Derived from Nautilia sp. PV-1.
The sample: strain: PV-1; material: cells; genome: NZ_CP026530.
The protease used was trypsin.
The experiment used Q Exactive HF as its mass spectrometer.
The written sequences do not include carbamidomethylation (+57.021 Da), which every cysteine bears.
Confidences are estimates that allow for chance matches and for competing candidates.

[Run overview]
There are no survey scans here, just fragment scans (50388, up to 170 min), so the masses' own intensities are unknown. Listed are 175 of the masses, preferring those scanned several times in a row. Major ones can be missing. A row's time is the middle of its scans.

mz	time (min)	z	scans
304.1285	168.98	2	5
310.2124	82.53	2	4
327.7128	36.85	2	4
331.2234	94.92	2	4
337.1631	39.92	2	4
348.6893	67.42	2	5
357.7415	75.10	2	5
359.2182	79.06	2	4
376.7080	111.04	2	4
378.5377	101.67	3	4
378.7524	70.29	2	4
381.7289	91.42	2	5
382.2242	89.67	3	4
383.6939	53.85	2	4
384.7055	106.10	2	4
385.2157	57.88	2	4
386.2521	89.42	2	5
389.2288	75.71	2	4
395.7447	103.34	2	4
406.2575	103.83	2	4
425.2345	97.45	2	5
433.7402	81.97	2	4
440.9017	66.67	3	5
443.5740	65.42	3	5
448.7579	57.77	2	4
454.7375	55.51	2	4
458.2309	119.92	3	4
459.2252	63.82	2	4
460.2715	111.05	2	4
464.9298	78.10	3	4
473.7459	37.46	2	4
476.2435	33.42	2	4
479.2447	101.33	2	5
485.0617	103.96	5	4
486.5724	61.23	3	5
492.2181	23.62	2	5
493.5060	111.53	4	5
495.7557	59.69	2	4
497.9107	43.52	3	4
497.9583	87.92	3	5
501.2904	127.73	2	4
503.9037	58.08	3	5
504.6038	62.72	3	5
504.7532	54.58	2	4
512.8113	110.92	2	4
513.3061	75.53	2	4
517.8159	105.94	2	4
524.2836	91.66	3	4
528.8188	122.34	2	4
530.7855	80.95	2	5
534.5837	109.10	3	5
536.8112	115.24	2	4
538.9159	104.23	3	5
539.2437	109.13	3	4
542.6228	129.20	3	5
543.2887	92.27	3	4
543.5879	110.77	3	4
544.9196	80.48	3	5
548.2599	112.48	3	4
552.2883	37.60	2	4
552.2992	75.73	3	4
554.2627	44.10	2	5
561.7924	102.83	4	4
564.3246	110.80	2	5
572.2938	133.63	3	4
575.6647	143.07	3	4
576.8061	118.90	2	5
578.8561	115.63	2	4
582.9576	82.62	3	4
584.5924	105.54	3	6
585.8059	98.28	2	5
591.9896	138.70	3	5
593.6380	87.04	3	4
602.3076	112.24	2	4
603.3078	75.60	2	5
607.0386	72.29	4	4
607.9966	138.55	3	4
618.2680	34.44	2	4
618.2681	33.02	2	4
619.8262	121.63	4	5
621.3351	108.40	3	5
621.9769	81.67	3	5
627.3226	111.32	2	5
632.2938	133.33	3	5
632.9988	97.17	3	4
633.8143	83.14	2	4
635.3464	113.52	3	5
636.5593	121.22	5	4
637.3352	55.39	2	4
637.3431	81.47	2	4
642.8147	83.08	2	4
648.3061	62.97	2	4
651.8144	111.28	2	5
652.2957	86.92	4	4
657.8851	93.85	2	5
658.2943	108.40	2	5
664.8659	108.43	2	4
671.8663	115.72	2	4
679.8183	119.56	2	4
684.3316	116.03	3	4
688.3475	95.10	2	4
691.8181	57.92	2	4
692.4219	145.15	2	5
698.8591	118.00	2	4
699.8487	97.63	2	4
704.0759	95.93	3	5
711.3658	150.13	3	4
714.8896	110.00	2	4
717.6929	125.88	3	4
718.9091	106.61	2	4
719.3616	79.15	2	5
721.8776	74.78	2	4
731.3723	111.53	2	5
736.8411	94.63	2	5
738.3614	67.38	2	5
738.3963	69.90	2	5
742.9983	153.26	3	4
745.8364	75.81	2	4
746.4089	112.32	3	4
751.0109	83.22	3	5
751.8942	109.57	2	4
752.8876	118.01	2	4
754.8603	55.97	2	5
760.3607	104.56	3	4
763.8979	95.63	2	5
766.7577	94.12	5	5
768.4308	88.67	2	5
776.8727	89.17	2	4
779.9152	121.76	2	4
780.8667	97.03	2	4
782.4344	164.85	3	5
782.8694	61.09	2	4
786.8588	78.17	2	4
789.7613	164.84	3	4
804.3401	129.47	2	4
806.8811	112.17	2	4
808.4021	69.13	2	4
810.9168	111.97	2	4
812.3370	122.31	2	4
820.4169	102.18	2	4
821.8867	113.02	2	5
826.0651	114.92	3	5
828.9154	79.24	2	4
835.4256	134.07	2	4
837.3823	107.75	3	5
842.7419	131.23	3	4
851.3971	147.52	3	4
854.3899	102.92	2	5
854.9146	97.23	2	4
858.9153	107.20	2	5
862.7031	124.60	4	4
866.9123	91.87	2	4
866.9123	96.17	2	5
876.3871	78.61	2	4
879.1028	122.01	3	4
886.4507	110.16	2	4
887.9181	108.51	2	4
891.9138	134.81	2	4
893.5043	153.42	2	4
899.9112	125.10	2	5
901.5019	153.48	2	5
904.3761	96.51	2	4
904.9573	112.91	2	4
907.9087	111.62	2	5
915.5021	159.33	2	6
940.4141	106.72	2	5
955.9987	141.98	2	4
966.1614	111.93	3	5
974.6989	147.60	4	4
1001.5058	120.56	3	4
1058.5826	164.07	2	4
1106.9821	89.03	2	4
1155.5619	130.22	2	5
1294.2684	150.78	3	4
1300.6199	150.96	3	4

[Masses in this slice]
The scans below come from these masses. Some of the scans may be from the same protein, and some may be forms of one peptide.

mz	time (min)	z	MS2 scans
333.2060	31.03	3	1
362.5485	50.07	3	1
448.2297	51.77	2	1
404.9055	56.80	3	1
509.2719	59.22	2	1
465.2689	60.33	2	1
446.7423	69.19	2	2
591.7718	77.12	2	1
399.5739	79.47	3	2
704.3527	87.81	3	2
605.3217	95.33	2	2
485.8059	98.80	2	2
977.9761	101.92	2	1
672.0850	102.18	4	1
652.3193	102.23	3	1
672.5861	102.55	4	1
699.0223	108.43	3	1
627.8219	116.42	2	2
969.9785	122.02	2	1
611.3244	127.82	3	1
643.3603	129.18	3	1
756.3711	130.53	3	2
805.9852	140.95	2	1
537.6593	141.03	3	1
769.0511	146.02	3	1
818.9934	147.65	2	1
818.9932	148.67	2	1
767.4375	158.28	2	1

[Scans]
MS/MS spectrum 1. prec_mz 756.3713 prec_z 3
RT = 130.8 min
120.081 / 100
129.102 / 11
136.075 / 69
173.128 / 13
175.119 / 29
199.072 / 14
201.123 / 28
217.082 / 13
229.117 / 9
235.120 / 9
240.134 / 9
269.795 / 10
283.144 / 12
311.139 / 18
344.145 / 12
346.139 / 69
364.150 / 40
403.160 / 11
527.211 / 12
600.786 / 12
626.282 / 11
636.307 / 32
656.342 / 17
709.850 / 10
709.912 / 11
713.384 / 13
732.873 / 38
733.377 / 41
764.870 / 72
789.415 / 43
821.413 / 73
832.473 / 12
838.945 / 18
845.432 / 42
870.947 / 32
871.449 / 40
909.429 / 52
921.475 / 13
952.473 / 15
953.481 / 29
Assignments:
| m/z | ion |
|---|---|
| 175.119 | y1+ |
| 909.429 | y7+ |
| 600.786 | y10++ |
| 636.307 | y11++ |
| 764.870 | y14++ |
| 821.413 | y15++ |
| 870.947 | y16++ |
| 952.473 | y17++ |
| 217.082 | b2+ |
| 364.150 | b3+ |
| 527.211 | b4+ |
| 626.282 | b5+ |
| 845.432 | y7-CH4SO+ |
| 732.873 | y14-CH4SO++ |
| 789.415 | y15-CH4SO++ |
| 838.945 | y16-CH4SO++ |
| 199.072 | b2-H2O+ |
| 346.139 | b3-H2O+ |
| 173.128 | internal TV-CO |
| 201.123 | internal TV |
| 235.120 | internal PH |
| 283.144 | internal FY-CO |
| 311.139 | internal FY |
| 120.081 | immonium F |
| 136.075 | immonium Y |
| 733.377 | y14-CH4SO++ 13C |
| 871.449 | y16++ 13C |
Shortlist:
1) DTFYVIGTVAGPHPYPM[+15.9949]MVR [50%]
2) DTFYVIGTVAGPHPYPMM[+15.9949]VR [40%]
The peaks do not settle the modification site.
From: Tryptophan synthase beta chain (trpB, B9L9L1, Nautilia profundicola)

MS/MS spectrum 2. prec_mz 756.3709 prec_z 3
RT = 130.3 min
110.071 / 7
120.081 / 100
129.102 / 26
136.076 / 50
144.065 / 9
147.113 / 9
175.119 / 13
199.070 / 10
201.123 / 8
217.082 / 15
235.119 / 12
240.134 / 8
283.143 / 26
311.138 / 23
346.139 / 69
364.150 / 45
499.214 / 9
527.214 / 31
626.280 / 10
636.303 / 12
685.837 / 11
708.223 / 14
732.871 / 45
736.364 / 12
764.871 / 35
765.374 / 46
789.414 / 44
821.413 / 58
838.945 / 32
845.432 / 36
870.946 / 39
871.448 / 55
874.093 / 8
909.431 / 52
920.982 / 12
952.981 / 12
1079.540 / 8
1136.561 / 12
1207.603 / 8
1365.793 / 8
Assignments:
| m/z | ion |
|---|---|
| 175.119 | y1+ |
| 909.431 | y7+ |
| 636.303 | y11++ |
| 685.837 | y12++ |
| 736.364 | y13++ |
| 764.871 | y14++ |
| 821.413 | y15++ |
| 870.946 | y16++ |
| 217.082 | b2+ |
| 364.150 | b3+ |
| 527.214 | b4+ |
| 626.280 | b5+ |
| 845.432 | y7-CH4SO+ |
| 1079.540 | y9-CH4SO+ |
| 1136.561 | y10-CH4SO+ |
| 1207.603 | y11-CH4SO+ |
| 732.871 | y14-CH4SO++ |
| 789.414 | y15-CH4SO++ |
| 838.945 | y16-CH4SO++ |
| 199.070 | b2-H2O+ |
| 346.139 | b3-H2O+ |
| 201.123 | internal TV |
| 235.119 | internal PH |
| 283.143 | internal FY-CO |
| 311.138 | internal FY |
| 110.071 | immonium H |
| 120.081 | immonium F |
| 136.076 | immonium Y |
| 765.374 | y14++ 13C |
| 871.448 | y16++ 13C |
Shortlist:
1) DTFYVIGTVAGPHPYPM[+15.9949]MVR [55%]
2) DTFYVIGTVAGPHPYPMM[+15.9949]VR [45%]
The peaks do not settle the modification site.
From: Tryptophan synthase beta chain (trpB, B9L9L1, Nautilia profundicola)

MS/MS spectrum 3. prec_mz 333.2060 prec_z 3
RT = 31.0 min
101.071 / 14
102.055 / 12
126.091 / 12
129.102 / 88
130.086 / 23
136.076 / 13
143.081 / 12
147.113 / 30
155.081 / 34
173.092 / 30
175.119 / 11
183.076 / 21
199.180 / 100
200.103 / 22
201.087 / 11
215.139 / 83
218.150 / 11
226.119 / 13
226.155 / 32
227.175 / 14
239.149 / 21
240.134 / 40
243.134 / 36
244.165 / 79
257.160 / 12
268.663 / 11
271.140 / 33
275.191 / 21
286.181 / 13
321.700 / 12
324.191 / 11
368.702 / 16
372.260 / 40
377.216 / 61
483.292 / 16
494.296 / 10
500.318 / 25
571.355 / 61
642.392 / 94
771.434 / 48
Assignments:
| m/z | ion |
|---|---|
| 147.113 | y1+ |
| 244.165 | y2+ |
| 372.260 | y3+ |
| 500.318 | y4+ |
| 571.355 | y5+ |
| 286.181 | y5++ |
| 642.392 | y6+ |
| 321.700 | y6++ |
| 771.434 | y7+ |
| 227.175 | b2+ |
| 129.102 | y1-H2O+ |
| 130.086 | y1-NH3+ |
| 226.155 | y2-H2O+ |
| 483.292 | y4-NH3+ |
| 377.216 | y7-H2O++ |
| 199.180 | a2+ |
| 143.081 | internal AA |
| 173.092 | internal EA-CO |
| 183.076 | internal EA-H2O |
| 200.103 | internal AQ |
| 201.087 | internal EA |
| 215.139 | internal IE-CO |
| 243.134 | internal IE |
| 257.160 | internal QK |
| 271.140 | internal AAQ |
| 101.071 | immonium Q |
| 102.055 | immonium E |
Shortlist:
1) LIEAAQKPK [99%]
From: Aspartate amino transferase (NAMH_0469, B9L8C9, Nautilia profundicola)

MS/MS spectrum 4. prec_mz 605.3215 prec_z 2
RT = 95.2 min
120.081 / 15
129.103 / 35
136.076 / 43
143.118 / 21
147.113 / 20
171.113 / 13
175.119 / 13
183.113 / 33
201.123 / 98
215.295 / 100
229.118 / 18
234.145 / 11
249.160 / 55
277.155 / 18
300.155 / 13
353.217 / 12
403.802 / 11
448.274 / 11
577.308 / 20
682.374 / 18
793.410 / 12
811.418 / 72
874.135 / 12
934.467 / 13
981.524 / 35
Assignments:
| m/z | ion |
|---|---|
| 147.113 | y1+ |
| 234.145 | y2+ |
| 448.274 | y4+ |
| 682.374 | y6+ |
| 811.418 | y7+ |
| 981.524 | y9+ |
| 229.118 | b2+ |
| 300.155 | b3+ |
| 129.103 | y1-H2O+ |
| 793.410 | y7-H2O+ |
| 201.123 | a2+ |
| 143.118 | internal VA-CO |
| 171.113 | internal VA |
| 120.081 | immonium F |
Shortlist:
1) EVAVESFTLSK [99%]
From: Aspartate amino transferase (NAMH_0469, B9L8C9, Nautilia profundicola)

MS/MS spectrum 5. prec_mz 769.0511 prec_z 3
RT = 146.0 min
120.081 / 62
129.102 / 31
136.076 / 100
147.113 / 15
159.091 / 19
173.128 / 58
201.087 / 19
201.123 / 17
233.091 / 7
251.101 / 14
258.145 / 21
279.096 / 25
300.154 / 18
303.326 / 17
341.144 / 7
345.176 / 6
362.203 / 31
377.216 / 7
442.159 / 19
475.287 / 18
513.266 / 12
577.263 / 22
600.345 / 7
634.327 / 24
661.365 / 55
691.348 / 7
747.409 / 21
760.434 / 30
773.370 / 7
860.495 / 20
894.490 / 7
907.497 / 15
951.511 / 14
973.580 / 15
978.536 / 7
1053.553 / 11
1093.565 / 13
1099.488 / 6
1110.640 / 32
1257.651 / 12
Assignments:
| m/z | ion |
|---|---|
| 147.113 | y1+ |
| 362.203 | y3+ |
| 475.287 | y4+ |
| 661.365 | y5+ |
| 760.434 | y6+ |
| 907.497 | y7+ |
| 978.536 | y8+ |
| 1093.565 | y9+ |
| 279.096 | b2+ |
| 442.159 | b3+ |
| 1099.488 | b9+ |
| 129.102 | y1-H2O+ |
| 258.145 | y2-NH3+ |
| 345.176 | y3-NH3+ |
| 251.101 | a2+ |
| 173.128 | internal LS-CO |
| 201.087 | internal EA |
| 201.123 | internal LS |
| 300.154 | internal ALD |
| 120.081 | immonium F |
| 136.076 | immonium Y |
| 159.091 | immonium W |
Shortlist:
1) YDYITDKEALDAFVWLSQK [99%]
From: Tryptophan synthase beta chain (trpB, B9L9L1, Nautilia profundicola)

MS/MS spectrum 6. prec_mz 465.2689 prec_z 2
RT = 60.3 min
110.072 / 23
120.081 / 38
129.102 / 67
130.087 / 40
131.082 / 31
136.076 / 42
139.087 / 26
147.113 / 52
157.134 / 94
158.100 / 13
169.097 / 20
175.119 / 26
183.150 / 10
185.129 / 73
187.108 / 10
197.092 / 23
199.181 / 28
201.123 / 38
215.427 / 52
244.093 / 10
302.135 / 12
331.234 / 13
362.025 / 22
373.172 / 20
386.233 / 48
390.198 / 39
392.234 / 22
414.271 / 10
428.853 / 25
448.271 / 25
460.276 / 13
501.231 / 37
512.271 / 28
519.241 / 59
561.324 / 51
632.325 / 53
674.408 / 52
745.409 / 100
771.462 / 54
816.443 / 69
Assignments:
| m/z | ion |
|---|---|
| 147.113 | y1+ |
| 390.198 | y3+ |
| 519.241 | y4+ |
| 632.325 | y5+ |
| 745.409 | y6+ |
| 816.443 | y7+ |
| 185.129 | b2+ |
| 129.102 | y1-H2O+ |
| 130.087 | y1-NH3+ |
| 373.172 | y3-NH3+ |
| 501.231 | y4-H2O+ |
| 157.134 | a2+ |
| 244.093 | internal EN |
Shortlist:
1) IALIENEK [99%]
From: Aspartate amino transferase (NAMH_0469, B9L8C9, Nautilia profundicola)

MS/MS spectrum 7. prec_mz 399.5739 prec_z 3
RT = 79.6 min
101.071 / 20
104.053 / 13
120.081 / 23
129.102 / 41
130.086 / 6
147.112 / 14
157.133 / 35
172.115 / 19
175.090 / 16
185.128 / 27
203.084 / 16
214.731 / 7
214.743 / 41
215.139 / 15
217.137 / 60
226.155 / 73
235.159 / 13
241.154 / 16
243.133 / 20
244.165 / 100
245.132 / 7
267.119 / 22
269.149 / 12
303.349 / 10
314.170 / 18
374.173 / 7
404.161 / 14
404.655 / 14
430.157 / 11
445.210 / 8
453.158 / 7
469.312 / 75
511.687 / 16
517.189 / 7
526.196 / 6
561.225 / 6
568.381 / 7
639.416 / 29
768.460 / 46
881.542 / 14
Assignments:
| m/z | ion |
|---|---|
| 147.112 | y1+ |
| 244.165 | y2+ |
| 469.312 | y4+ |
| 235.159 | y4++ |
| 568.381 | y5+ |
| 639.416 | y6+ |
| 768.460 | y7+ |
| 881.542 | y8+ |
| 185.128 | b2+ |
| 129.102 | y1-H2O+ |
| 130.086 | y1-NH3+ |
| 226.155 | y2-H2O+ |
| 157.133 | a2+ |
| 175.090 | internal AM-CO |
| 203.084 | internal AM |
| 215.139 | internal IE-CO |
| 217.137 | internal MI-CO |
| 243.133 | internal IE |
| 245.132 | internal MI |
| 314.170 | internal IEA |
| 374.173 | internal MIE |
| 445.210 | internal AMIE |
| 104.053 | immonium M |
Shortlist:
1) LAMIEAVPKPK [99%]
From: Aspartate amino transferase (NAMH_0469, B9L8C9, Nautilia profundicola)

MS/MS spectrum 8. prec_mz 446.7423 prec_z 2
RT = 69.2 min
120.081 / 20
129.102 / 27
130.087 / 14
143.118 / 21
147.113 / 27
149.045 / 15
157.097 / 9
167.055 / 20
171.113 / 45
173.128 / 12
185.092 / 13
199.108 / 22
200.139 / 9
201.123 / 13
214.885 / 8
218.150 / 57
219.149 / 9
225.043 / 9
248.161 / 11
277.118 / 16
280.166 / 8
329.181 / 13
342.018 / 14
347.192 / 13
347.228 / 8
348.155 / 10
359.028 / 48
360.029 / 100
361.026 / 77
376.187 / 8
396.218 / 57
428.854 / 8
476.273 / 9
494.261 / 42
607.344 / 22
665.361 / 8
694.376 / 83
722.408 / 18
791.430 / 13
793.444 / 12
Assignments:
| m/z | ion |
|---|---|
| 147.113 | y1+ |
| 218.150 | y2+ |
| 347.192 | y3+ |
| 494.261 | y4+ |
| 607.344 | y5+ |
| 694.376 | y6+ |
| 791.430 | y7+ |
| 396.218 | y7++ |
| 199.108 | b2+ |
| 129.102 | y1-H2O+ |
| 130.087 | y1-NH3+ |
| 200.139 | y2-H2O+ |
| 201.123 | y2-NH3+ |
| 329.181 | y3-H2O+ |
| 171.113 | a2+ |
| 157.097 | internal PS-CO |
| 185.092 | internal PS |
| 277.118 | internal FE |
| 348.155 | internal FEA |
| 120.081 | immonium F |
Shortlist:
1) TPSIFEAK [99%]
From: Aspartate amino transferase (NAMH_0469, B9L8C9, Nautilia profundicola)

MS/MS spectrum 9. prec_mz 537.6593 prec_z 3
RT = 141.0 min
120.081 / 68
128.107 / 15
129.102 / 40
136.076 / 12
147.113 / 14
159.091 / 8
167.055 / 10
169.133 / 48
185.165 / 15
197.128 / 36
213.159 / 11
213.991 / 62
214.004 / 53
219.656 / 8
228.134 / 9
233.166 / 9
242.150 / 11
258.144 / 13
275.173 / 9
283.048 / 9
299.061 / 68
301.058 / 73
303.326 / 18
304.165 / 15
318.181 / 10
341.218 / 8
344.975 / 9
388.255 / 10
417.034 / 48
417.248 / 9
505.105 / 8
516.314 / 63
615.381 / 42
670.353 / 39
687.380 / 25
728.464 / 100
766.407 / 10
Assignments:
| m/z | ion |
|---|---|
| 147.113 | y1+ |
| 275.173 | y2+ |
| 388.255 | y3+ |
| 615.381 | y6+ |
| 728.464 | y7+ |
| 304.165 | b3+ |
| 417.248 | b4+ |
| 516.314 | b5+ |
| 687.380 | b7+ |
| 258.144 | y2-NH3+ |
| 670.353 | b7-NH3+ |
| 129.102 | a2+ |
| 169.133 | internal PV-CO |
| 185.165 | internal IV-CO |
| 197.128 | internal PV |
| 213.159 | internal IV |
| 228.134 | internal VGA |
| 242.150 | internal LQ |
| 318.181 | internal GFI |
| 341.218 | internal LVGA |
| 120.081 | immonium F |
Shortlist:
1) VGFIVGNPVLVGALQK [99%]
From: Aspartate amino transferase (NAMH_0469, B9L8C9, Nautilia profundicola)

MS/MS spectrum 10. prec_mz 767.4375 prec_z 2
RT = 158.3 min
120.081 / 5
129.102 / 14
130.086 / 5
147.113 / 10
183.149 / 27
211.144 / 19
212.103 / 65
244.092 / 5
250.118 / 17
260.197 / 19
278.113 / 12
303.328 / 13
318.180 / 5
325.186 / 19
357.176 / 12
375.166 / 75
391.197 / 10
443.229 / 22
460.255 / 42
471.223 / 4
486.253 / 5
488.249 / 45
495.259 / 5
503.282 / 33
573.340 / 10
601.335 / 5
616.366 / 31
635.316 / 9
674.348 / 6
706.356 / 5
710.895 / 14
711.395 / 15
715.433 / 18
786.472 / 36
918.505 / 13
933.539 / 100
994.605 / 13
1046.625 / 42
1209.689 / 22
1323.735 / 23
Assignments:
| m/z | ion |
|---|---|
| 147.113 | y1+ |
| 260.197 | y2+ |
| 503.282 | y4+ |
| 616.366 | y5+ |
| 715.433 | y6+ |
| 786.472 | y7+ |
| 933.539 | y8+ |
| 1046.625 | y9+ |
| 1209.689 | y10+ |
| 1323.735 | y11+ |
| 710.895 | y12++ |
| 211.144 | b2+ |
| 325.186 | b3+ |
| 488.249 | b4+ |
| 601.335 | b5+ |
| 918.505 | b8+ |
| 129.102 | y1-H2O+ |
| 130.086 | y1-NH3+ |
| 486.253 | y4-NH3+ |
| 471.223 | b4-NH3+ |
| 183.149 | a2+ |
| 460.255 | a4+ |
| 573.340 | a5+ |
| 212.103 | internal PN |
| 244.092 | internal NE |
| 250.118 | internal NY-CO |
| 278.113 | internal NY |
| 318.180 | internal FAV |
| 357.176 | internal INE |
| 375.166 | internal PNY |
| 391.197 | internal NYI |
| 495.259 | internal YIFA |
| 635.316 | internal PNYIF |
| 706.356 | internal PNYIFA |
| 120.081 | immonium F |
| 711.395 | y12++ 13C |
Shortlist:
1) LPNYIFAVINELK [99%]
From: Aspartate amino transferase (NAMH_0469, B9L8C9, Nautilia profundicola)

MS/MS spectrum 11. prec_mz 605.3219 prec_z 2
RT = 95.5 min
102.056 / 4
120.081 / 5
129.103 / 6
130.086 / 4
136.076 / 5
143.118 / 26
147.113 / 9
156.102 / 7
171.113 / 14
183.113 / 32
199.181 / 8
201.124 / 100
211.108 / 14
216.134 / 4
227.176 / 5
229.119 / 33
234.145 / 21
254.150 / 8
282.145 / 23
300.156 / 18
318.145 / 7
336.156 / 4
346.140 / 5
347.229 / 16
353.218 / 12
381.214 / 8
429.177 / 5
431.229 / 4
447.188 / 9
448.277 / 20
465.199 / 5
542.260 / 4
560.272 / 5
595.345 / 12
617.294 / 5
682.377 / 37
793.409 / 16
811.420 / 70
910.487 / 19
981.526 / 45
Same precursor as scan 4 and at about the same time. The peaks in common include scan 4's b2+, b3+, y1+, y2+, y4+, y6+, y7+ and y9+.
Assignments:
| m/z | ion |
|---|---|
| 147.113 | y1+ |
| 234.145 | y2+ |
| 347.229 | y3+ |
| 448.277 | y4+ |
| 595.345 | y5+ |
| 682.377 | y6+ |
| 811.420 | y7+ |
| 910.487 | y8+ |
| 981.526 | y9+ |
| 229.119 | b2+ |
| 300.156 | b3+ |
| 129.103 | y1-H2O+ |
| 130.086 | y1-NH3+ |
| 216.134 | y2-H2O+ |
| 793.409 | y7-H2O+ |
| 211.108 | b2-H2O+ |
| 282.145 | b3-H2O+ |
| 381.214 | b4-H2O+ |
| 102.056 | a1+ |
| 201.124 | a2+ |
| 143.118 | internal VA-CO |
| 171.113 | internal VA |
| 318.145 | internal SFT-H2O |
| 336.156 | internal SFT |
| 465.199 | internal ESFT |
| 120.081 | immonium F |
Shortlist:
1) EVAVESFTLSK [99%]
From: Aspartate amino transferase (NAMH_0469, B9L8C9, Nautilia profundicola)

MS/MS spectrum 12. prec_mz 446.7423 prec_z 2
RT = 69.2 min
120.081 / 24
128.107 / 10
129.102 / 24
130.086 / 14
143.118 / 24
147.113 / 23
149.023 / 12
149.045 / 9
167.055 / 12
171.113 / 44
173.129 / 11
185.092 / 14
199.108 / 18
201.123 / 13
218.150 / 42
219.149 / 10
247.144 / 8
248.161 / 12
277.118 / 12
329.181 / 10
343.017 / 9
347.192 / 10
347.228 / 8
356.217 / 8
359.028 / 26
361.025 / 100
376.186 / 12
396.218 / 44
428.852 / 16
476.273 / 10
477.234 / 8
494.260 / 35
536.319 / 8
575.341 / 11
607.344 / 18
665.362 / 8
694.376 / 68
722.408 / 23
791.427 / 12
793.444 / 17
Same precursor as scan 8 and at about the same time. Shared peaks include that scan's y1+, y2+, y3+, y4+, y5+, y6+, y7+ and y7++.
Assignments:
| m/z | ion |
|---|---|
| 147.113 | y1+ |
| 218.150 | y2+ |
| 347.192 | y3+ |
| 494.260 | y4+ |
| 607.344 | y5+ |
| 694.376 | y6+ |
| 791.427 | y7+ |
| 396.218 | y7++ |
| 199.108 | b2+ |
| 129.102 | y1-H2O+ |
| 130.086 | y1-NH3+ |
| 201.123 | y2-NH3+ |
| 329.181 | y3-H2O+ |
| 477.234 | y4-NH3+ |
| 171.113 | a2+ |
| 185.092 | internal PS |
| 277.118 | internal FE |
| 120.081 | immonium F |
Shortlist:
1) TPSIFEAK [99%]
From: Aspartate amino transferase (NAMH_0469, B9L8C9, Nautilia profundicola)

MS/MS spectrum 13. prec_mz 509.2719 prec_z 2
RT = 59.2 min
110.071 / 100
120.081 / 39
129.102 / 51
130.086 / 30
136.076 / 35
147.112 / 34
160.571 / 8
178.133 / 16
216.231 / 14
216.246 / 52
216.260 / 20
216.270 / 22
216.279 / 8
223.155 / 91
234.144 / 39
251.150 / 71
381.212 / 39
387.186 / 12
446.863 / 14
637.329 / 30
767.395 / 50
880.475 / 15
Assignments:
| m/z | ion |
|---|---|
| 147.112 | y1+ |
| 234.144 | y2+ |
| 381.212 | y3+ |
| 767.395 | y7+ |
| 880.475 | y8+ |
| 251.150 | b2+ |
| 637.329 | b6+ |
| 129.102 | y1-H2O+ |
| 130.086 | y1-NH3+ |
| 223.155 | a2+ |
| 387.186 | internal GSLE |
| 110.071 | immonium H |
| 120.081 | immonium F |
Shortlist:
1) HLGSLEFSK [99%]
From: Aspartate amino transferase (NAMH_0469, B9L8C9, Nautilia profundicola)

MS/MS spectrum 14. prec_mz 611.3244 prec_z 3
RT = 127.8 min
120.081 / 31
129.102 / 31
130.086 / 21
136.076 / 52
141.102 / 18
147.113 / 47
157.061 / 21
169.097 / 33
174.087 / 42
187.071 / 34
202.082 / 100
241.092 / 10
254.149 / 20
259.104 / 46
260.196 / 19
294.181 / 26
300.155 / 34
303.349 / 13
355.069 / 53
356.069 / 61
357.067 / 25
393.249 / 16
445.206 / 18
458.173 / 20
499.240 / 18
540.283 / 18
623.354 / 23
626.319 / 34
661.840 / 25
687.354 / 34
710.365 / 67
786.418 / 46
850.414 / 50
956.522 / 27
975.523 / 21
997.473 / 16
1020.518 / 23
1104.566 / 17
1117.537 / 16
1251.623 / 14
Assignments:
| m/z | ion |
|---|---|
| 147.113 | y1+ |
| 260.196 | y2+ |
| 975.523 | y9+ |
| 1104.566 | y10+ |
| 1251.623 | y11+ |
| 626.319 | y11++ |
| 661.840 | y12++ |
| 710.365 | y13++ |
| 187.071 | b2+ |
| 300.155 | b3+ |
| 129.102 | y1-H2O+ |
| 130.086 | y1-NH3+ |
| 445.206 | internal PAFE |
| 120.081 | immonium F |
| 136.076 | immonium Y |
Shortlist:
1) EGIIPAFESSHAVAYLK [99%]
From: Tryptophan synthase beta chain (trpB, B9L9L1, Nautilia profundicola)
Likely also present: NSGLYFM[+15.9949]VFK (2+), giving b2+ 202.082, b3+ 259.104, y2+ 294.181, y3+ 393.249, y4+ 540.283, y5+ 687.354, y6+ 850.414, y8+ 1020.518

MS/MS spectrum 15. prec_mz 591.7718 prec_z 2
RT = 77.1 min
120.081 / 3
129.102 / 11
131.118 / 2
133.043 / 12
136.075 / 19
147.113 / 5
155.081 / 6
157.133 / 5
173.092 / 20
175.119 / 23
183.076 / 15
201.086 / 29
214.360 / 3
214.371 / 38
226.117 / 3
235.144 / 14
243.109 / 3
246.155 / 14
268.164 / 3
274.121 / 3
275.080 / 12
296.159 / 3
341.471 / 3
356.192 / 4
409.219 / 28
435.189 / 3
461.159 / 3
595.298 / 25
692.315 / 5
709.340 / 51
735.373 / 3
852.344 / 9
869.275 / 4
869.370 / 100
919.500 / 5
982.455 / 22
Assignments:
| m/z | ion |
|---|---|
| 175.119 | y1+ |
| 246.155 | y2+ |
| 409.219 | y3+ |
| 595.298 | y4+ |
| 709.340 | y5+ |
| 869.370 | y6+ |
| 435.189 | y6++ |
| 982.455 | y7+ |
| 201.086 | b2+ |
| 692.315 | y5-NH3+ |
| 852.344 | y6-NH3+ |
| 183.076 | b2-H2O+ |
| 296.159 | b3-H2O+ |
| 173.092 | a2+ |
| 274.121 | internal IC |
| 275.080 | internal CN |
| 461.159 | internal CNW |
| 133.043 | immonium C(cam) |
| 136.075 | immonium Y |
Shortlist:
1) EAICNWYAR [99%]
From: Aspartate amino transferase (NAMH_0469, B9L8C9, Nautilia profundicola)

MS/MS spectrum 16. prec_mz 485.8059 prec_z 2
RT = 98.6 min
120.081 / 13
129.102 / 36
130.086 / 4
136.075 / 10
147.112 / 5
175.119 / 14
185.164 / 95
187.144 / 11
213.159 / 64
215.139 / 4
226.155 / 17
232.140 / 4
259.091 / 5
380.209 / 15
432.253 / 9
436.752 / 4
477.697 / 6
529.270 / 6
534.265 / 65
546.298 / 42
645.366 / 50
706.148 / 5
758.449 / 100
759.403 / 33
Assignments:
| m/z | ion |
|---|---|
| 175.119 | y1+ |
| 232.140 | y2+ |
| 432.253 | y4+ |
| 546.298 | y5+ |
| 645.366 | y6+ |
| 758.449 | y7+ |
| 213.159 | b2+ |
| 529.270 | y5-NH3+ |
| 185.164 | a2+ |
Shortlist:
1) LVIVNLSGR [99%]
From: Tryptophan synthase beta chain (trpB, B9L9L1, Nautilia profundicola)

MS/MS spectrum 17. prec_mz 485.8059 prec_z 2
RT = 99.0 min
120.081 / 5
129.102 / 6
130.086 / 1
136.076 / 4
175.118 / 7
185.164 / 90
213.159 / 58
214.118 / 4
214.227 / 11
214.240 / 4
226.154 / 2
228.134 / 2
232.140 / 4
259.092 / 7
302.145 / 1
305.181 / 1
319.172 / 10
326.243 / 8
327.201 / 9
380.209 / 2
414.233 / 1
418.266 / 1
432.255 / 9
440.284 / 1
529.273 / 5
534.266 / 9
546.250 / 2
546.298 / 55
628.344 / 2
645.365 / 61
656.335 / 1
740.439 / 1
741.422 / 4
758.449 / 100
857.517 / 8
Same precursor as scan 16 and at about the same time. Recurring here: scan 16's b2+, y1+, y2+, y4+, y5+, y6+ and y7+.
Assignments:
| m/z | ion |
|---|---|
| 175.118 | y1+ |
| 232.140 | y2+ |
| 319.172 | y3+ |
| 432.255 | y4+ |
| 546.298 | y5+ |
| 645.365 | y6+ |
| 758.449 | y7+ |
| 857.517 | y8+ |
| 213.159 | b2+ |
| 326.243 | b3+ |
| 302.145 | y3-NH3+ |
| 529.273 | y5-NH3+ |
| 628.344 | y6-NH3+ |
| 740.439 | y7-H2O+ |
| 741.422 | y7-NH3+ |
| 185.164 | a2+ |
| 214.118 | internal VN |
| 228.134 | internal NL |
| 327.201 | internal IVN |
| 414.233 | internal VNLS |
| 440.284 | internal IVNL |
Shortlist:
1) LVIVNLSGR [99%]
From: Tryptophan synthase beta chain (trpB, B9L9L1, Nautilia profundicola)

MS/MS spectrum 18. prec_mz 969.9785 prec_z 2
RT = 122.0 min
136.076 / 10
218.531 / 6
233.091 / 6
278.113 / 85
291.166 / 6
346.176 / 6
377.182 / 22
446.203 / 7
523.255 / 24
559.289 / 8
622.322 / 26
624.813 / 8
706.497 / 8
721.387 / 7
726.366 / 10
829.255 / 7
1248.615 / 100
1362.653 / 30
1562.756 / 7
Assignments:
| m/z | ion |
|---|---|
| 291.166 | y3+ |
| 523.255 | y5+ |
| 622.322 | y6+ |
| 721.387 | y7+ |
| 1248.615 | y12+ |
| 624.813 | y12++ |
| 1362.653 | y13+ |
| 1562.756 | y15+ |
| 278.113 | b2+ |
| 377.182 | b3+ |
| 446.203 | b4-H2O+ |
| 559.289 | b5-H2O+ |
| 136.076 | immonium Y |
Shortlist:
1) YNVSLNPETEAVVTMGSK [90%]
From: Aspartate amino transferase (NAMH_0469, B9L8C9, Nautilia profundicola)

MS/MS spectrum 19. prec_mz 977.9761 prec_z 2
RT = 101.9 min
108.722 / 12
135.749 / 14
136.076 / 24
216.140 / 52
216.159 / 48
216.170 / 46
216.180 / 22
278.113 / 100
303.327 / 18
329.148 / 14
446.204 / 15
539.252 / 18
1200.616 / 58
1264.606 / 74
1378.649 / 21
Relative to scan 18, the neutral mass is about 16.00 Da heavier. Shared peaks include that scan's b2+. Shifted by that mass: scan 18's y5+ to 539.252, y12+ to 1264.606, y13+ to 1378.649.
Assignments:
| m/z | ion |
|---|---|
| 539.252 | y5+ |
| 1264.606 | y12+ |
| 1378.649 | y13+ |
| 278.113 | b2+ |
| 1200.616 | y12-CH4SO+ |
| 446.204 | b4-H2O+ |
| 136.076 | immonium Y |
Shortlist:
1) YNVSLNPETEAVVTM[+15.9949]GSK [60%]
From: Aspartate amino transferase (NAMH_0469, B9L8C9, Nautilia profundicola), if the peptide is right

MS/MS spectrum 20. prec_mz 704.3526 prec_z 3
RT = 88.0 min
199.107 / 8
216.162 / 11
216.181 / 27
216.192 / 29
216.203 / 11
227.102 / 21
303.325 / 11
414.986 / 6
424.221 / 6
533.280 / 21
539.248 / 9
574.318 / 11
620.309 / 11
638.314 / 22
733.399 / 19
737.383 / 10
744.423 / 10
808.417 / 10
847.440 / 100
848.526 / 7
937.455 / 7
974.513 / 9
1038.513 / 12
Assignments:
| m/z | ion |
|---|---|
| 539.248 | y5+ |
| 638.314 | y6+ |
| 737.383 | y7+ |
| 808.417 | y8+ |
| 937.455 | y9+ |
| 1038.513 | y10+ |
| 533.280 | b4+ |
| 620.309 | b5+ |
| 733.399 | b6+ |
| 847.440 | b7+ |
| 424.221 | b7++ |
| 574.318 | y6-CH4SO+ |
| 744.423 | y8-CH4SO+ |
| 974.513 | y10-CH4SO+ |
| 199.107 | internal PE-CO |
| 227.102 | internal PE |
Shortlist:
1) RYNVSLNPETEAVVTM[+15.9949]GSK [99%]
From: Aspartate amino transferase (NAMH_0469, B9L8C9, Nautilia profundicola)

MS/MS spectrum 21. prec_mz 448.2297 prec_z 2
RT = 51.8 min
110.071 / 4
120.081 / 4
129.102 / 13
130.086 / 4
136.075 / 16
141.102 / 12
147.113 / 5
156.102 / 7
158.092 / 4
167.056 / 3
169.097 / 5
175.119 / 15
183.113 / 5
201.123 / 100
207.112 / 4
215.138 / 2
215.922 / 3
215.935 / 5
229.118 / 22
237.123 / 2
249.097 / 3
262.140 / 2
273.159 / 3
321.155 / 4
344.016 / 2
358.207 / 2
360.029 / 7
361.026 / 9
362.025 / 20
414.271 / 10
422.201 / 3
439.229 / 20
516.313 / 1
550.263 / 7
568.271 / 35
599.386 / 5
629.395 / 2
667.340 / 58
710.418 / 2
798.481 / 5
Assignments:
| m/z | ion |
|---|---|
| 175.119 | y1+ |
| 439.229 | y3+ |
| 568.271 | y4+ |
| 667.340 | y5+ |
| 229.118 | b2+ |
| 158.092 | y1-NH3+ |
| 321.155 | y2-NH3+ |
| 422.201 | y3-NH3+ |
| 550.263 | y4-H2O+ |
| 201.123 | a2+ |
| 136.075 | immonium Y |
Shortlist:
1) DIVETYR [75%]
From: Aspartate amino transferase (NAMH_0469, B9L8C9, Nautilia profundicola), if the peptide is right

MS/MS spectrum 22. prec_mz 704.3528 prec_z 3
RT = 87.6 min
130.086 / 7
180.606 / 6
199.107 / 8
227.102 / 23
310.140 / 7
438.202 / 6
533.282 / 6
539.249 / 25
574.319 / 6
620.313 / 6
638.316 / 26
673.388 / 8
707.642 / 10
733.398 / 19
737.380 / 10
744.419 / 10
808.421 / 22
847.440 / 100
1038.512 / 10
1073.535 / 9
Same precursor as scan 20 and at about the same time. Recurring here: that scan's b5+, b6+, b7+, y5+, y6+, y7+, y8+ and y10+.
Assignments:
| m/z | ion |
|---|---|
| 438.202 | y4+ |
| 539.249 | y5+ |
| 638.316 | y6+ |
| 737.380 | y7+ |
| 808.421 | y8+ |
| 1038.512 | y10+ |
| 533.282 | b4+ |
| 620.313 | b5+ |
| 733.398 | b6+ |
| 847.440 | b7+ |
| 1073.535 | b9+ |
| 130.086 | y1-NH3+ |
| 574.319 | y6-CH4SO+ |
| 673.388 | y7-CH4SO+ |
| 744.419 | y8-CH4SO+ |
| 199.107 | internal PE-CO |
| 227.102 | internal PE |
Shortlist:
1) RYNVSLNPETEAVVTM[+15.9949]GSK [99%]
From: Aspartate amino transferase (NAMH_0469, B9L8C9, Nautilia profundicola)

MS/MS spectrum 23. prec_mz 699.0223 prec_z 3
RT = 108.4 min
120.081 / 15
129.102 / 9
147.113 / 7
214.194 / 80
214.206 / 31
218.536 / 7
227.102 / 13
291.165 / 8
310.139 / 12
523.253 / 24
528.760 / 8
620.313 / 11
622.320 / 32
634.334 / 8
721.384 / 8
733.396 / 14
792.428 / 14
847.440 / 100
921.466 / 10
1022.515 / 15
Against scan 20, this peptide measures about 15.99 Da lighter. Shared peaks include scan 20's b5+, b6+ and b7+. Moved by the same mass: scan 20's y5+ to 523.253, y6+ to 622.320, y7+ to 721.384, y8+ to 792.428, y9+ to 921.466.
Assignments:
| m/z | ion |
|---|---|
| 147.113 | y1+ |
| 291.165 | y3+ |
| 523.253 | y5+ |
| 622.320 | y6+ |
| 721.384 | y7+ |
| 792.428 | y8+ |
| 921.466 | y9+ |
| 1022.515 | y10+ |
| 620.313 | b5+ |
| 733.396 | b6+ |
| 847.440 | b7+ |
| 129.102 | y1-H2O+ |
| 528.760 | b9-NH3++ |
| 227.102 | internal PE |
Shortlist:
1) RYNVSLNPETEAVVTMGSK [99%]
From: Aspartate amino transferase (NAMH_0469, B9L8C9, Nautilia profundicola)

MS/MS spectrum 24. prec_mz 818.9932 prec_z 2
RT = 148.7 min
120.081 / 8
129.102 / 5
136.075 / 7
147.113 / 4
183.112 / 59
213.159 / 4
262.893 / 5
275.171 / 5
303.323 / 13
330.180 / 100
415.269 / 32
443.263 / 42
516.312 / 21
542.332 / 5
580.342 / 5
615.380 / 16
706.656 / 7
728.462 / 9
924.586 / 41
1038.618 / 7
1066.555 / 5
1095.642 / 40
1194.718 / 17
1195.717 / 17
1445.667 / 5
Relative to scan 9, the neutral mass is about 26.02 Da heavier. The peaks in common include that scan's y1+, y2+, y6+ and y7+. Moved by the same mass: scan 9's b3+ to 330.180, b4+ to 443.263, b5+ to 542.332.
Assignments:
| m/z | ion |
|---|---|
| 147.113 | y1+ |
| 275.171 | y2+ |
| 516.312 | y5+ |
| 615.380 | y6+ |
| 728.462 | y7+ |
| 924.586 | y9+ |
| 1038.618 | y10+ |
| 1095.642 | y11+ |
| 1194.718 | y12+ |
| 183.112 | b2+ |
| 330.180 | b3+ |
| 443.263 | b4+ |
| 542.332 | b5+ |
| 129.102 | y1-H2O+ |
| 415.269 | a4+ |
| 213.159 | internal IV |
| 120.081 | immonium F |
| 1195.717 | y12+ 13C |
Shortlist:
1) [+26.0157]-VGFIVGNPVLVGALQK [85%]
From: Aspartate amino transferase (NAMH_0469, B9L8C9, Nautilia profundicola)

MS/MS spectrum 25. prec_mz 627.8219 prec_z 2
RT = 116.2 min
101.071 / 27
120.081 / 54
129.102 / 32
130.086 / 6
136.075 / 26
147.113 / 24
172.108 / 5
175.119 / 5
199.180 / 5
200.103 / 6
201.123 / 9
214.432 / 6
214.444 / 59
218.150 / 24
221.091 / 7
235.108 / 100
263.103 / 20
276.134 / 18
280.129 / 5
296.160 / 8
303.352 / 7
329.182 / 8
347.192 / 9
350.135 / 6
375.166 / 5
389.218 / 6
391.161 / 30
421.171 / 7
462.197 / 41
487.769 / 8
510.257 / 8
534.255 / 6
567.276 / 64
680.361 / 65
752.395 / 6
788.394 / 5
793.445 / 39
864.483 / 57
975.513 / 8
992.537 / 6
Assignments:
| m/z | ion |
|---|---|
| 147.113 | y1+ |
| 218.150 | y2+ |
| 347.192 | y3+ |
| 510.257 | y4+ |
| 567.276 | y5+ |
| 680.361 | y6+ |
| 793.445 | y7+ |
| 864.483 | y8+ |
| 992.537 | y9+ |
| 263.103 | b2+ |
| 391.161 | b3+ |
| 462.197 | b4+ |
| 129.102 | y1-H2O+ |
| 130.086 | y1-NH3+ |
| 201.123 | y2-NH3+ |
| 329.182 | y3-H2O+ |
| 975.513 | y9-NH3+ |
| 487.769 | y9-H2O++ |
| 235.108 | a2+ |
| 172.108 | internal QA-CO |
| 200.103 | internal QA |
| 221.091 | internal GY |
| 276.134 | internal FQ |
| 350.135 | internal GYE |
| 421.171 | internal GYEA |
| 101.071 | immonium Q |
| 120.081 | immonium F |
| 136.075 | immonium Y |
Shortlist:
1) DFQAIIGYEAK [99%]
From: Tryptophan synthase beta chain (trpB, B9L9L1, Nautilia profundicola)

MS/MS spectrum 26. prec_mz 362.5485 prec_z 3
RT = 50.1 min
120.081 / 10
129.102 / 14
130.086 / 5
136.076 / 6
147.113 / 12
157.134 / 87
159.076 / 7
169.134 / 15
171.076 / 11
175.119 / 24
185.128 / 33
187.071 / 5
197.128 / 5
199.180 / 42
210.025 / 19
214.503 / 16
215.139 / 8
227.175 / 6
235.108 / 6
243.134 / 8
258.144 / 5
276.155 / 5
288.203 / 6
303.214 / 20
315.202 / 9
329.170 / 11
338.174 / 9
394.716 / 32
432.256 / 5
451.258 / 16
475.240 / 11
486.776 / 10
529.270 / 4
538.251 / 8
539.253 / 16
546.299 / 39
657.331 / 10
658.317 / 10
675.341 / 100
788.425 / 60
Compared with scan 6, the neutral mass is about 156.10 Da heavier. The peaks in common include scan 6's b2+. Shifted by that mass: scan 6's y1+ to 303.214 (y2+ here), y3+ to 546.299 (y4+ here), y4+ to 675.341 (y5+ here), y5+ to 788.425 (y6+ here).
Assignments:
| m/z | ion |
|---|---|
| 175.119 | y1+ |
| 303.214 | y2+ |
| 432.256 | y3+ |
| 546.299 | y4+ |
| 675.341 | y5+ |
| 338.174 | y5++ |
| 788.425 | y6+ |
| 394.716 | y6++ |
| 451.258 | y7++ |
| 486.776 | y8++ |
| 185.128 | b2+ |
| 529.270 | y4-NH3+ |
| 657.331 | y5-H2O+ |
| 658.317 | y5-NH3+ |
| 329.170 | y5-H2O++ |
| 157.134 | a2+ |
| 199.180 | internal LI-CO |
| 215.139 | internal IE-CO |
| 227.175 | internal LI |
| 243.134 | internal IE |
| 258.144 | internal EK |
Shortlist:
1) IALIENEKR [99%]
From: Aspartate amino transferase (NAMH_0469, B9L8C9, Nautilia profundicola)

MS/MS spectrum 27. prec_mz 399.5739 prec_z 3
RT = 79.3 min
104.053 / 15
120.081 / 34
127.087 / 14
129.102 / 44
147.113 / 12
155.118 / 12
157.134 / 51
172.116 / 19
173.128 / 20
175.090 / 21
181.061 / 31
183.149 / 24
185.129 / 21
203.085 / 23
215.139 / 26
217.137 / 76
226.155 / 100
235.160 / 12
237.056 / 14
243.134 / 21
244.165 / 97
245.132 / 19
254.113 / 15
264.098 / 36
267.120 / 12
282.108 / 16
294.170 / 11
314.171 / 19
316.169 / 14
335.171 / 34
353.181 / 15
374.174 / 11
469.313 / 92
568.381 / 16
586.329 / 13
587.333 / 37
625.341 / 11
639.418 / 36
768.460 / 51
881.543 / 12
Same precursor as scan 7 and at about the same time. The peaks in common include that scan's y1+, y2+, y4+, y4++, y5+, y6+, y7+ and y8+.
Assignments:
| m/z | ion |
|---|---|
| 147.113 | y1+ |
| 244.165 | y2+ |
| 469.313 | y4+ |
| 235.160 | y4++ |
| 568.381 | y5+ |
| 639.418 | y6+ |
| 768.460 | y7+ |
| 881.543 | y8+ |
| 185.129 | b2+ |
| 316.169 | b3+ |
| 129.102 | y1-H2O+ |
| 226.155 | y2-H2O+ |
| 157.134 | a2+ |
| 314.171 | internal IEA |
| 374.174 | internal MIE |
| 104.053 | immonium M |
Shortlist:
1) LAMIEAVPKPK [99%]
From: Aspartate amino transferase (NAMH_0469, B9L8C9, Nautilia profundicola)

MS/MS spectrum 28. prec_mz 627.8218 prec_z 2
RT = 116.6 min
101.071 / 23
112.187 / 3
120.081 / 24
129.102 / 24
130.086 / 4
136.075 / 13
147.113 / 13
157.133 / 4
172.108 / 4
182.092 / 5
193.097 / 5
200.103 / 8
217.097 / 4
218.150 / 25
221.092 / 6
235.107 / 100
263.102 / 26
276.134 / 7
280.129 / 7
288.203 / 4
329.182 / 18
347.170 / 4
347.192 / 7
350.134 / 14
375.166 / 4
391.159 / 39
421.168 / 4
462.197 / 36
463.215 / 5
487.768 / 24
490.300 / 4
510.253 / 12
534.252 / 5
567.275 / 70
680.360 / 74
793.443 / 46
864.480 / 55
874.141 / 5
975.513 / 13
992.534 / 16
The same precursor as scan 25 and at about the same time. Shared peaks include scan 25's y2+, y3+, y4+, y5+, y6+, y7+, y8+ and y9+.
Assignments:
| m/z | ion |
|---|---|
| 147.113 | y1+ |
| 218.150 | y2+ |
| 347.192 | y3+ |
| 510.253 | y4+ |
| 567.275 | y5+ |
| 680.360 | y6+ |
| 793.443 | y7+ |
| 864.480 | y8+ |
| 992.534 | y9+ |
| 263.102 | b2+ |
| 391.159 | b3+ |
| 462.197 | b4+ |
| 129.102 | y1-H2O+ |
| 130.086 | y1-NH3+ |
| 329.182 | y3-H2O+ |
| 975.513 | y9-NH3+ |
| 487.768 | y9-H2O++ |
| 235.107 | a2+ |
| 172.108 | internal QA-CO |
| 193.097 | internal GY-CO |
| 200.103 | internal QA |
| 221.092 | internal GY |
| 276.134 | internal FQ |
| 347.170 | internal FQA |
| 350.134 | internal GYE |
| 421.168 | internal GYEA |
| 463.215 | internal IGYE |
| 101.071 | immonium Q |
| 120.081 | immonium F |
| 136.075 | immonium Y |
Shortlist:
1) DFQAIIGYEAK [99%]
From: Tryptophan synthase beta chain (trpB, B9L9L1, Nautilia profundicola)

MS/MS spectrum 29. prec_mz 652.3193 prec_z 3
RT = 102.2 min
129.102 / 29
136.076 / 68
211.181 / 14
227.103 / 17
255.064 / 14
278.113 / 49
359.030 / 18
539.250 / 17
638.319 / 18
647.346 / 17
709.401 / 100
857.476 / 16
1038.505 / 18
Relative to scan 18, this peptide measures about 15.99 Da heavier. Recurring here: scan 18's b2+. Shifted by that mass: scan 18's y5+ to 539.250, y6+ to 638.319.
Assignments:
| m/z | ion |
|---|---|
| 539.250 | y5+ |
| 638.319 | y6+ |
| 1038.505 | y10+ |
| 278.113 | b2+ |
| 129.102 | y1-H2O+ |
| 227.103 | internal PE |
| 136.076 | immonium Y |
Shortlist:
1) YNVSLNPETEAVVTM[+15.9949]GSK [60%]
From: Aspartate amino transferase (NAMH_0469, B9L8C9, Nautilia profundicola), if the peptide is right

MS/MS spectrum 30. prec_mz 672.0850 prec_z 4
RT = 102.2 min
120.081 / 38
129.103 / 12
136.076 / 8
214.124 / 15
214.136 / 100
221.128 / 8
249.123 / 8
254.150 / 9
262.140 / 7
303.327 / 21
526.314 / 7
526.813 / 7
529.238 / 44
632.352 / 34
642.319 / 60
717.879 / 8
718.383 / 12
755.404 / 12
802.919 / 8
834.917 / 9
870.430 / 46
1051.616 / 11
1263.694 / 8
Assignments:
| m/z | ion |
|---|---|
| 262.140 | y2+ |
| 1051.616 | y10+ |
| 526.314 | y10++ |
| 1263.694 | y12+ |
| 632.352 | y12++ |
| 717.879 | y14++ |
| 834.917 | y16++ |
| 529.238 | b5+ |
| 642.319 | b6+ |
| 755.404 | b7+ |
| 870.430 | b8+ |
| 129.103 | y1-H2O+ |
| 802.919 | y16-CH4SO++ |
| 120.081 | immonium F |
| 526.813 | y10++ 13C |
| 718.383 | y14++ 13C |
Shortlist:
1) RAGEDIIDFSM[+15.9949]GNPDGPTPKPIVDK [90%]
From: Aspartate amino transferase (NAMH_0469, B9L8C9, Nautilia profundicola)

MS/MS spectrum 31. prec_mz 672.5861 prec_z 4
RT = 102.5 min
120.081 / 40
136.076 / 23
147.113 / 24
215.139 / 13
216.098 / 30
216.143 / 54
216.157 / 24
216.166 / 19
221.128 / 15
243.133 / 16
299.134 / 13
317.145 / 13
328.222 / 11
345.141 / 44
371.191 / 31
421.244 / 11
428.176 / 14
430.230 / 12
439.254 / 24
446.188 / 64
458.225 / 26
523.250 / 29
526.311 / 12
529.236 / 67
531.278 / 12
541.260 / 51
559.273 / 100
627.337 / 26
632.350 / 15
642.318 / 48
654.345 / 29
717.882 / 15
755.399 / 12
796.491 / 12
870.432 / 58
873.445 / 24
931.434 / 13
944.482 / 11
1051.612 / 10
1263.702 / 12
Assignments:
| m/z | ion |
|---|---|
| 147.113 | y1+ |
| 796.491 | y7+ |
| 1051.612 | y10+ |
| 526.311 | y10++ |
| 1263.702 | y12+ |
| 632.350 | y12++ |
| 717.882 | y14++ |
| 529.236 | b5+ |
| 642.318 | b6+ |
| 755.399 | b7+ |
| 870.432 | b8+ |
| 120.081 | immonium F |
Shortlist:
1) RAGEDIIDFSM[+15.9949]GNPDGPTPKPIVDK via the M+2 peak [90%]
From: Aspartate amino transferase (NAMH_0469, B9L8C9, Nautilia profundicola)

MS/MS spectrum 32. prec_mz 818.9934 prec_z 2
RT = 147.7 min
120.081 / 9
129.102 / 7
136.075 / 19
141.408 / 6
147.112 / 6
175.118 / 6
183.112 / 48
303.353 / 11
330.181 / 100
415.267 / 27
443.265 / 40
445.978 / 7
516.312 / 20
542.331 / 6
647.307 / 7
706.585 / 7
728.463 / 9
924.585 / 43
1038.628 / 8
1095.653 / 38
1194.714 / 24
Same precursor as scan 24. Recurring here: scan 24's b5+, y1+, y5+, y7+, y9+, y10+, y11+ and y12+.
Assignments:
| m/z | ion |
|---|---|
| 147.112 | y1+ |
| 516.312 | y5+ |
| 728.463 | y7+ |
| 924.585 | y9+ |
| 1038.628 | y10+ |
| 1095.653 | y11+ |
| 1194.714 | y12+ |
| 183.112 | b2+ |
| 330.181 | b3+ |
| 443.265 | b4+ |
| 542.331 | b5+ |
| 129.102 | y1-H2O+ |
| 415.267 | a4+ |
| 120.081 | immonium F |
Shortlist:
1) [+26.0157]-VGFIVGNPVLVGALQK [85%]
From: Aspartate amino transferase (NAMH_0469, B9L8C9, Nautilia profundicola)

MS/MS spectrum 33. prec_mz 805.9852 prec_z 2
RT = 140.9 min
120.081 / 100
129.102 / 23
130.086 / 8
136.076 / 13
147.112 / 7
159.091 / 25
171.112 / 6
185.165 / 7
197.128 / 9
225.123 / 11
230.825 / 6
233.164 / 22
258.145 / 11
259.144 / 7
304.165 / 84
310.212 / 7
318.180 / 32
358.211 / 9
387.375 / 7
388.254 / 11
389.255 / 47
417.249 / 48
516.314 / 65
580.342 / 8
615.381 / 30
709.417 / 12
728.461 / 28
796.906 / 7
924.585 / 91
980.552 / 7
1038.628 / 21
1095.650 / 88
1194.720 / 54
Same neutral mass as scan 9, in a different charge state and at about the same time. The peaks in common include that scan's b3+, b4+, b5+, y1+, y3+, y6+ and y7+.
Assignments:
| m/z | ion |
|---|---|
| 147.112 | y1+ |
| 388.254 | y3+ |
| 615.381 | y6+ |
| 728.461 | y7+ |
| 924.585 | y9+ |
| 1038.628 | y10+ |
| 1194.720 | y12+ |
| 304.165 | b3+ |
| 417.249 | b4+ |
| 516.314 | b5+ |
| 1095.650 | b11+ |
| 130.086 | y1-NH3+ |
| 258.145 | y2-NH3+ |
| 129.102 | a2+ |
| 389.255 | a4+ |
| 197.128 | internal PV |
| 310.212 | internal PVL |
| 318.180 | internal GFI |
| 120.081 | immonium F |
Shortlist:
1) VGFIVGNPVLVGALQK [99%]
From: Aspartate amino transferase (NAMH_0469, B9L8C9, Nautilia profundicola)

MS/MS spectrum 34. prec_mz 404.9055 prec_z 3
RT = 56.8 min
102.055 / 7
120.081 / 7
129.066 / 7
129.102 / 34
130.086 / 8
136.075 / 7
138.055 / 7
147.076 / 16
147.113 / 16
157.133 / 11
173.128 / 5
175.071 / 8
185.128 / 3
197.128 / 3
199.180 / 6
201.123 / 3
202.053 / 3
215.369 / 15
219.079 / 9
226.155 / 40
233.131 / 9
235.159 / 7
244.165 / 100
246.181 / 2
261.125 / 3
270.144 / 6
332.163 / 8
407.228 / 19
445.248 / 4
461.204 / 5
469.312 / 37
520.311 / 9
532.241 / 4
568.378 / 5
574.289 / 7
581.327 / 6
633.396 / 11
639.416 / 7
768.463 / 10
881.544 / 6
Against scan 7, this peptide measures about 15.99 Da heavier. Shared peaks include scan 7's y1+, y2+, y4+, y4++, y5+, y6+, y7+ and y8+.
Assignments:
| m/z | ion |
|---|---|
| 147.113 | y1+ |
| 244.165 | y2+ |
| 469.312 | y4+ |
| 235.159 | y4++ |
| 568.378 | y5+ |
| 639.416 | y6+ |
| 768.463 | y7+ |
| 881.544 | y8+ |
| 185.128 | b2+ |
| 332.163 | b3+ |
| 445.248 | b4+ |
| 574.289 | b5+ |
| 129.102 | y1-H2O+ |
| 130.086 | y1-NH3+ |
| 226.155 | y2-H2O+ |
| 581.327 | b6-CH4SO+ |
| 157.133 | a2+ |
| 197.128 | internal VP |
| 219.079 | internal AM[+15.9949] |
| 233.131 | internal M[+15.9949]I-CO |
| 261.125 | internal M[+15.9949]I |
| 461.204 | internal AM[+15.9949]IE |
| 102.055 | immonium E |
Shortlist:
1) LAM[+15.9949]IEAVPKPK [99%]
From: Aspartate amino transferase (NAMH_0469, B9L8C9, Nautilia profundicola)

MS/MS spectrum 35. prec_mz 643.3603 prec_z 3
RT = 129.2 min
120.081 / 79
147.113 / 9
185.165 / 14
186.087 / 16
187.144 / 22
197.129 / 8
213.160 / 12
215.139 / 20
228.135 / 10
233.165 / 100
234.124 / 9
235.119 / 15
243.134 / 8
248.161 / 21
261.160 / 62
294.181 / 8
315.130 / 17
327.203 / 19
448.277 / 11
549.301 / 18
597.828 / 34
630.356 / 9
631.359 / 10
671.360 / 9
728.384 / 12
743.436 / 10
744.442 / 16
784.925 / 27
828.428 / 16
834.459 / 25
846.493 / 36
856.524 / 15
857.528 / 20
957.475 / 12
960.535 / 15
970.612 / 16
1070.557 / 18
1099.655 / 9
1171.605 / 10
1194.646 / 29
Assignments:
| m/z | ion |
|---|---|
| 147.113 | y1+ |
| 248.161 | y2+ |
| 448.277 | y4+ |
| 846.493 | y8+ |
| 960.535 | y9+ |
| 549.301 | y10++ |
| 1194.646 | y11+ |
| 597.828 | y11++ |
| 671.360 | y12++ |
| 728.384 | y13++ |
| 784.925 | y14++ |
| 834.459 | y15++ |
| 261.160 | b2+ |
| 233.165 | a2+ |
| 185.165 | internal LV-CO |
| 213.160 | internal LV |
| 228.135 | internal LN |
| 235.119 | internal PH |
| 327.203 | internal VLN |
| 120.081 | immonium F |
Shortlist:
1) FLVLNFPHNPTTVTVTK [99%]
From: Aspartate amino transferase (NAMH_0469, B9L8C9, Nautilia profundicola)

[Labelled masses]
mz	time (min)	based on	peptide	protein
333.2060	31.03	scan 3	LIEAAQKPK	Aspartate amino transferase (B9L8C9)
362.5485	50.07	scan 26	IALIENEKR	Aspartate amino transferase (B9L8C9)
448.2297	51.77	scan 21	DIVETYR (uncertain)	Aspartate amino transferase (B9L8C9), if the peptide is right
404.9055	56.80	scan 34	LAM[+15.9949]IEAVPKPK	Aspartate amino transferase (B9L8C9)
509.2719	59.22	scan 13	HLGSLEFSK	Aspartate amino transferase (B9L8C9)
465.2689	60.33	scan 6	IALIENEK	Aspartate amino transferase (B9L8C9)
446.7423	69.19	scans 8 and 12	TPSIFEAK	Aspartate amino transferase (B9L8C9)
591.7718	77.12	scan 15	EAICNWYAR	Aspartate amino transferase (B9L8C9)
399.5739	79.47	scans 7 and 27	LAMIEAVPKPK	Aspartate amino transferase (B9L8C9)
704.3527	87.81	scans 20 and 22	RYNVSLNPETEAVVTM[+15.9949]GSK	Aspartate amino transferase (B9L8C9)
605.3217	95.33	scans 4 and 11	EVAVESFTLSK	Aspartate amino transferase (B9L8C9)
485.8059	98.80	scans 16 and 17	LVIVNLSGR	trpB
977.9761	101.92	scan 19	YNVSLNPETEAVVTM[+15.9949]GSK (uncertain)	Aspartate amino transferase (B9L8C9), if the peptide is right
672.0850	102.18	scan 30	RAGEDIIDFSM[+15.9949]GNPDGPTPKPIVDK	Aspartate amino transferase (B9L8C9)
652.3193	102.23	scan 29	YNVSLNPETEAVVTM[+15.9949]GSK (uncertain)	Aspartate amino transferase (B9L8C9), if the peptide is right
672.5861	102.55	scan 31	RAGEDIIDFSM[+15.9949]GNPDGPTPKPIVDK via the M+2 peak	Aspartate amino transferase (B9L8C9)
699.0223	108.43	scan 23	RYNVSLNPETEAVVTMGSK	Aspartate amino transferase (B9L8C9)
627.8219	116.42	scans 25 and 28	DFQAIIGYEAK	trpB
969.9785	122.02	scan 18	YNVSLNPETEAVVTMGSK	Aspartate amino transferase (B9L8C9)
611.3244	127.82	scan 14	EGIIPAFESSHAVAYLK	trpB
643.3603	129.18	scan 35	FLVLNFPHNPTTVTVTK	Aspartate amino transferase (B9L8C9)
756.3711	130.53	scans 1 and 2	DTFYVIGTVAGPHPYPM[+15.9949]MVR (site uncertain)	trpB
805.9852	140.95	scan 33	VGFIVGNPVLVGALQK	Aspartate amino transferase (B9L8C9)
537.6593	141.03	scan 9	VGFIVGNPVLVGALQK	Aspartate amino transferase (B9L8C9)
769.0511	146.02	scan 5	YDYITDKEALDAFVWLSQK	trpB
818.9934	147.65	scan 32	[+26.0157]-VGFIVGNPVLVGALQK	Aspartate amino transferase (B9L8C9)
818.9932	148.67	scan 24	[+26.0157]-VGFIVGNPVLVGALQK	Aspartate amino transferase (B9L8C9)
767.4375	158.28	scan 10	LPNYIFAVINELK	Aspartate amino transferase (B9L8C9)

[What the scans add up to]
- Scans 1, 2, 5, 14, 16, 17, 25 and 28: 5 peptides of Tryptophan synthase beta chain (trpB, B9L9L1, Nautilia profundicola). These scans cover residues 190-220, 331-366 and 375-383 of its 399 residues.
- Scans 3, 4, 6, 7, 8, 9, 10, 11, 12, 13, 15, 18, 20, 22, 23, 24, 26, 27, 30, 31, 32, 33, 34 and 35: 14 peptides of Aspartate amino transferase (NAMH_0469, B9L8C9, Nautilia profundicola). These scans cover residues 10-22, 27-60, 75-102, 164-191, 224-231, 235-245, 254-269, 341-349 and 375-383 of its 403 residues. Scans 19, 21 and 29 may belong here too.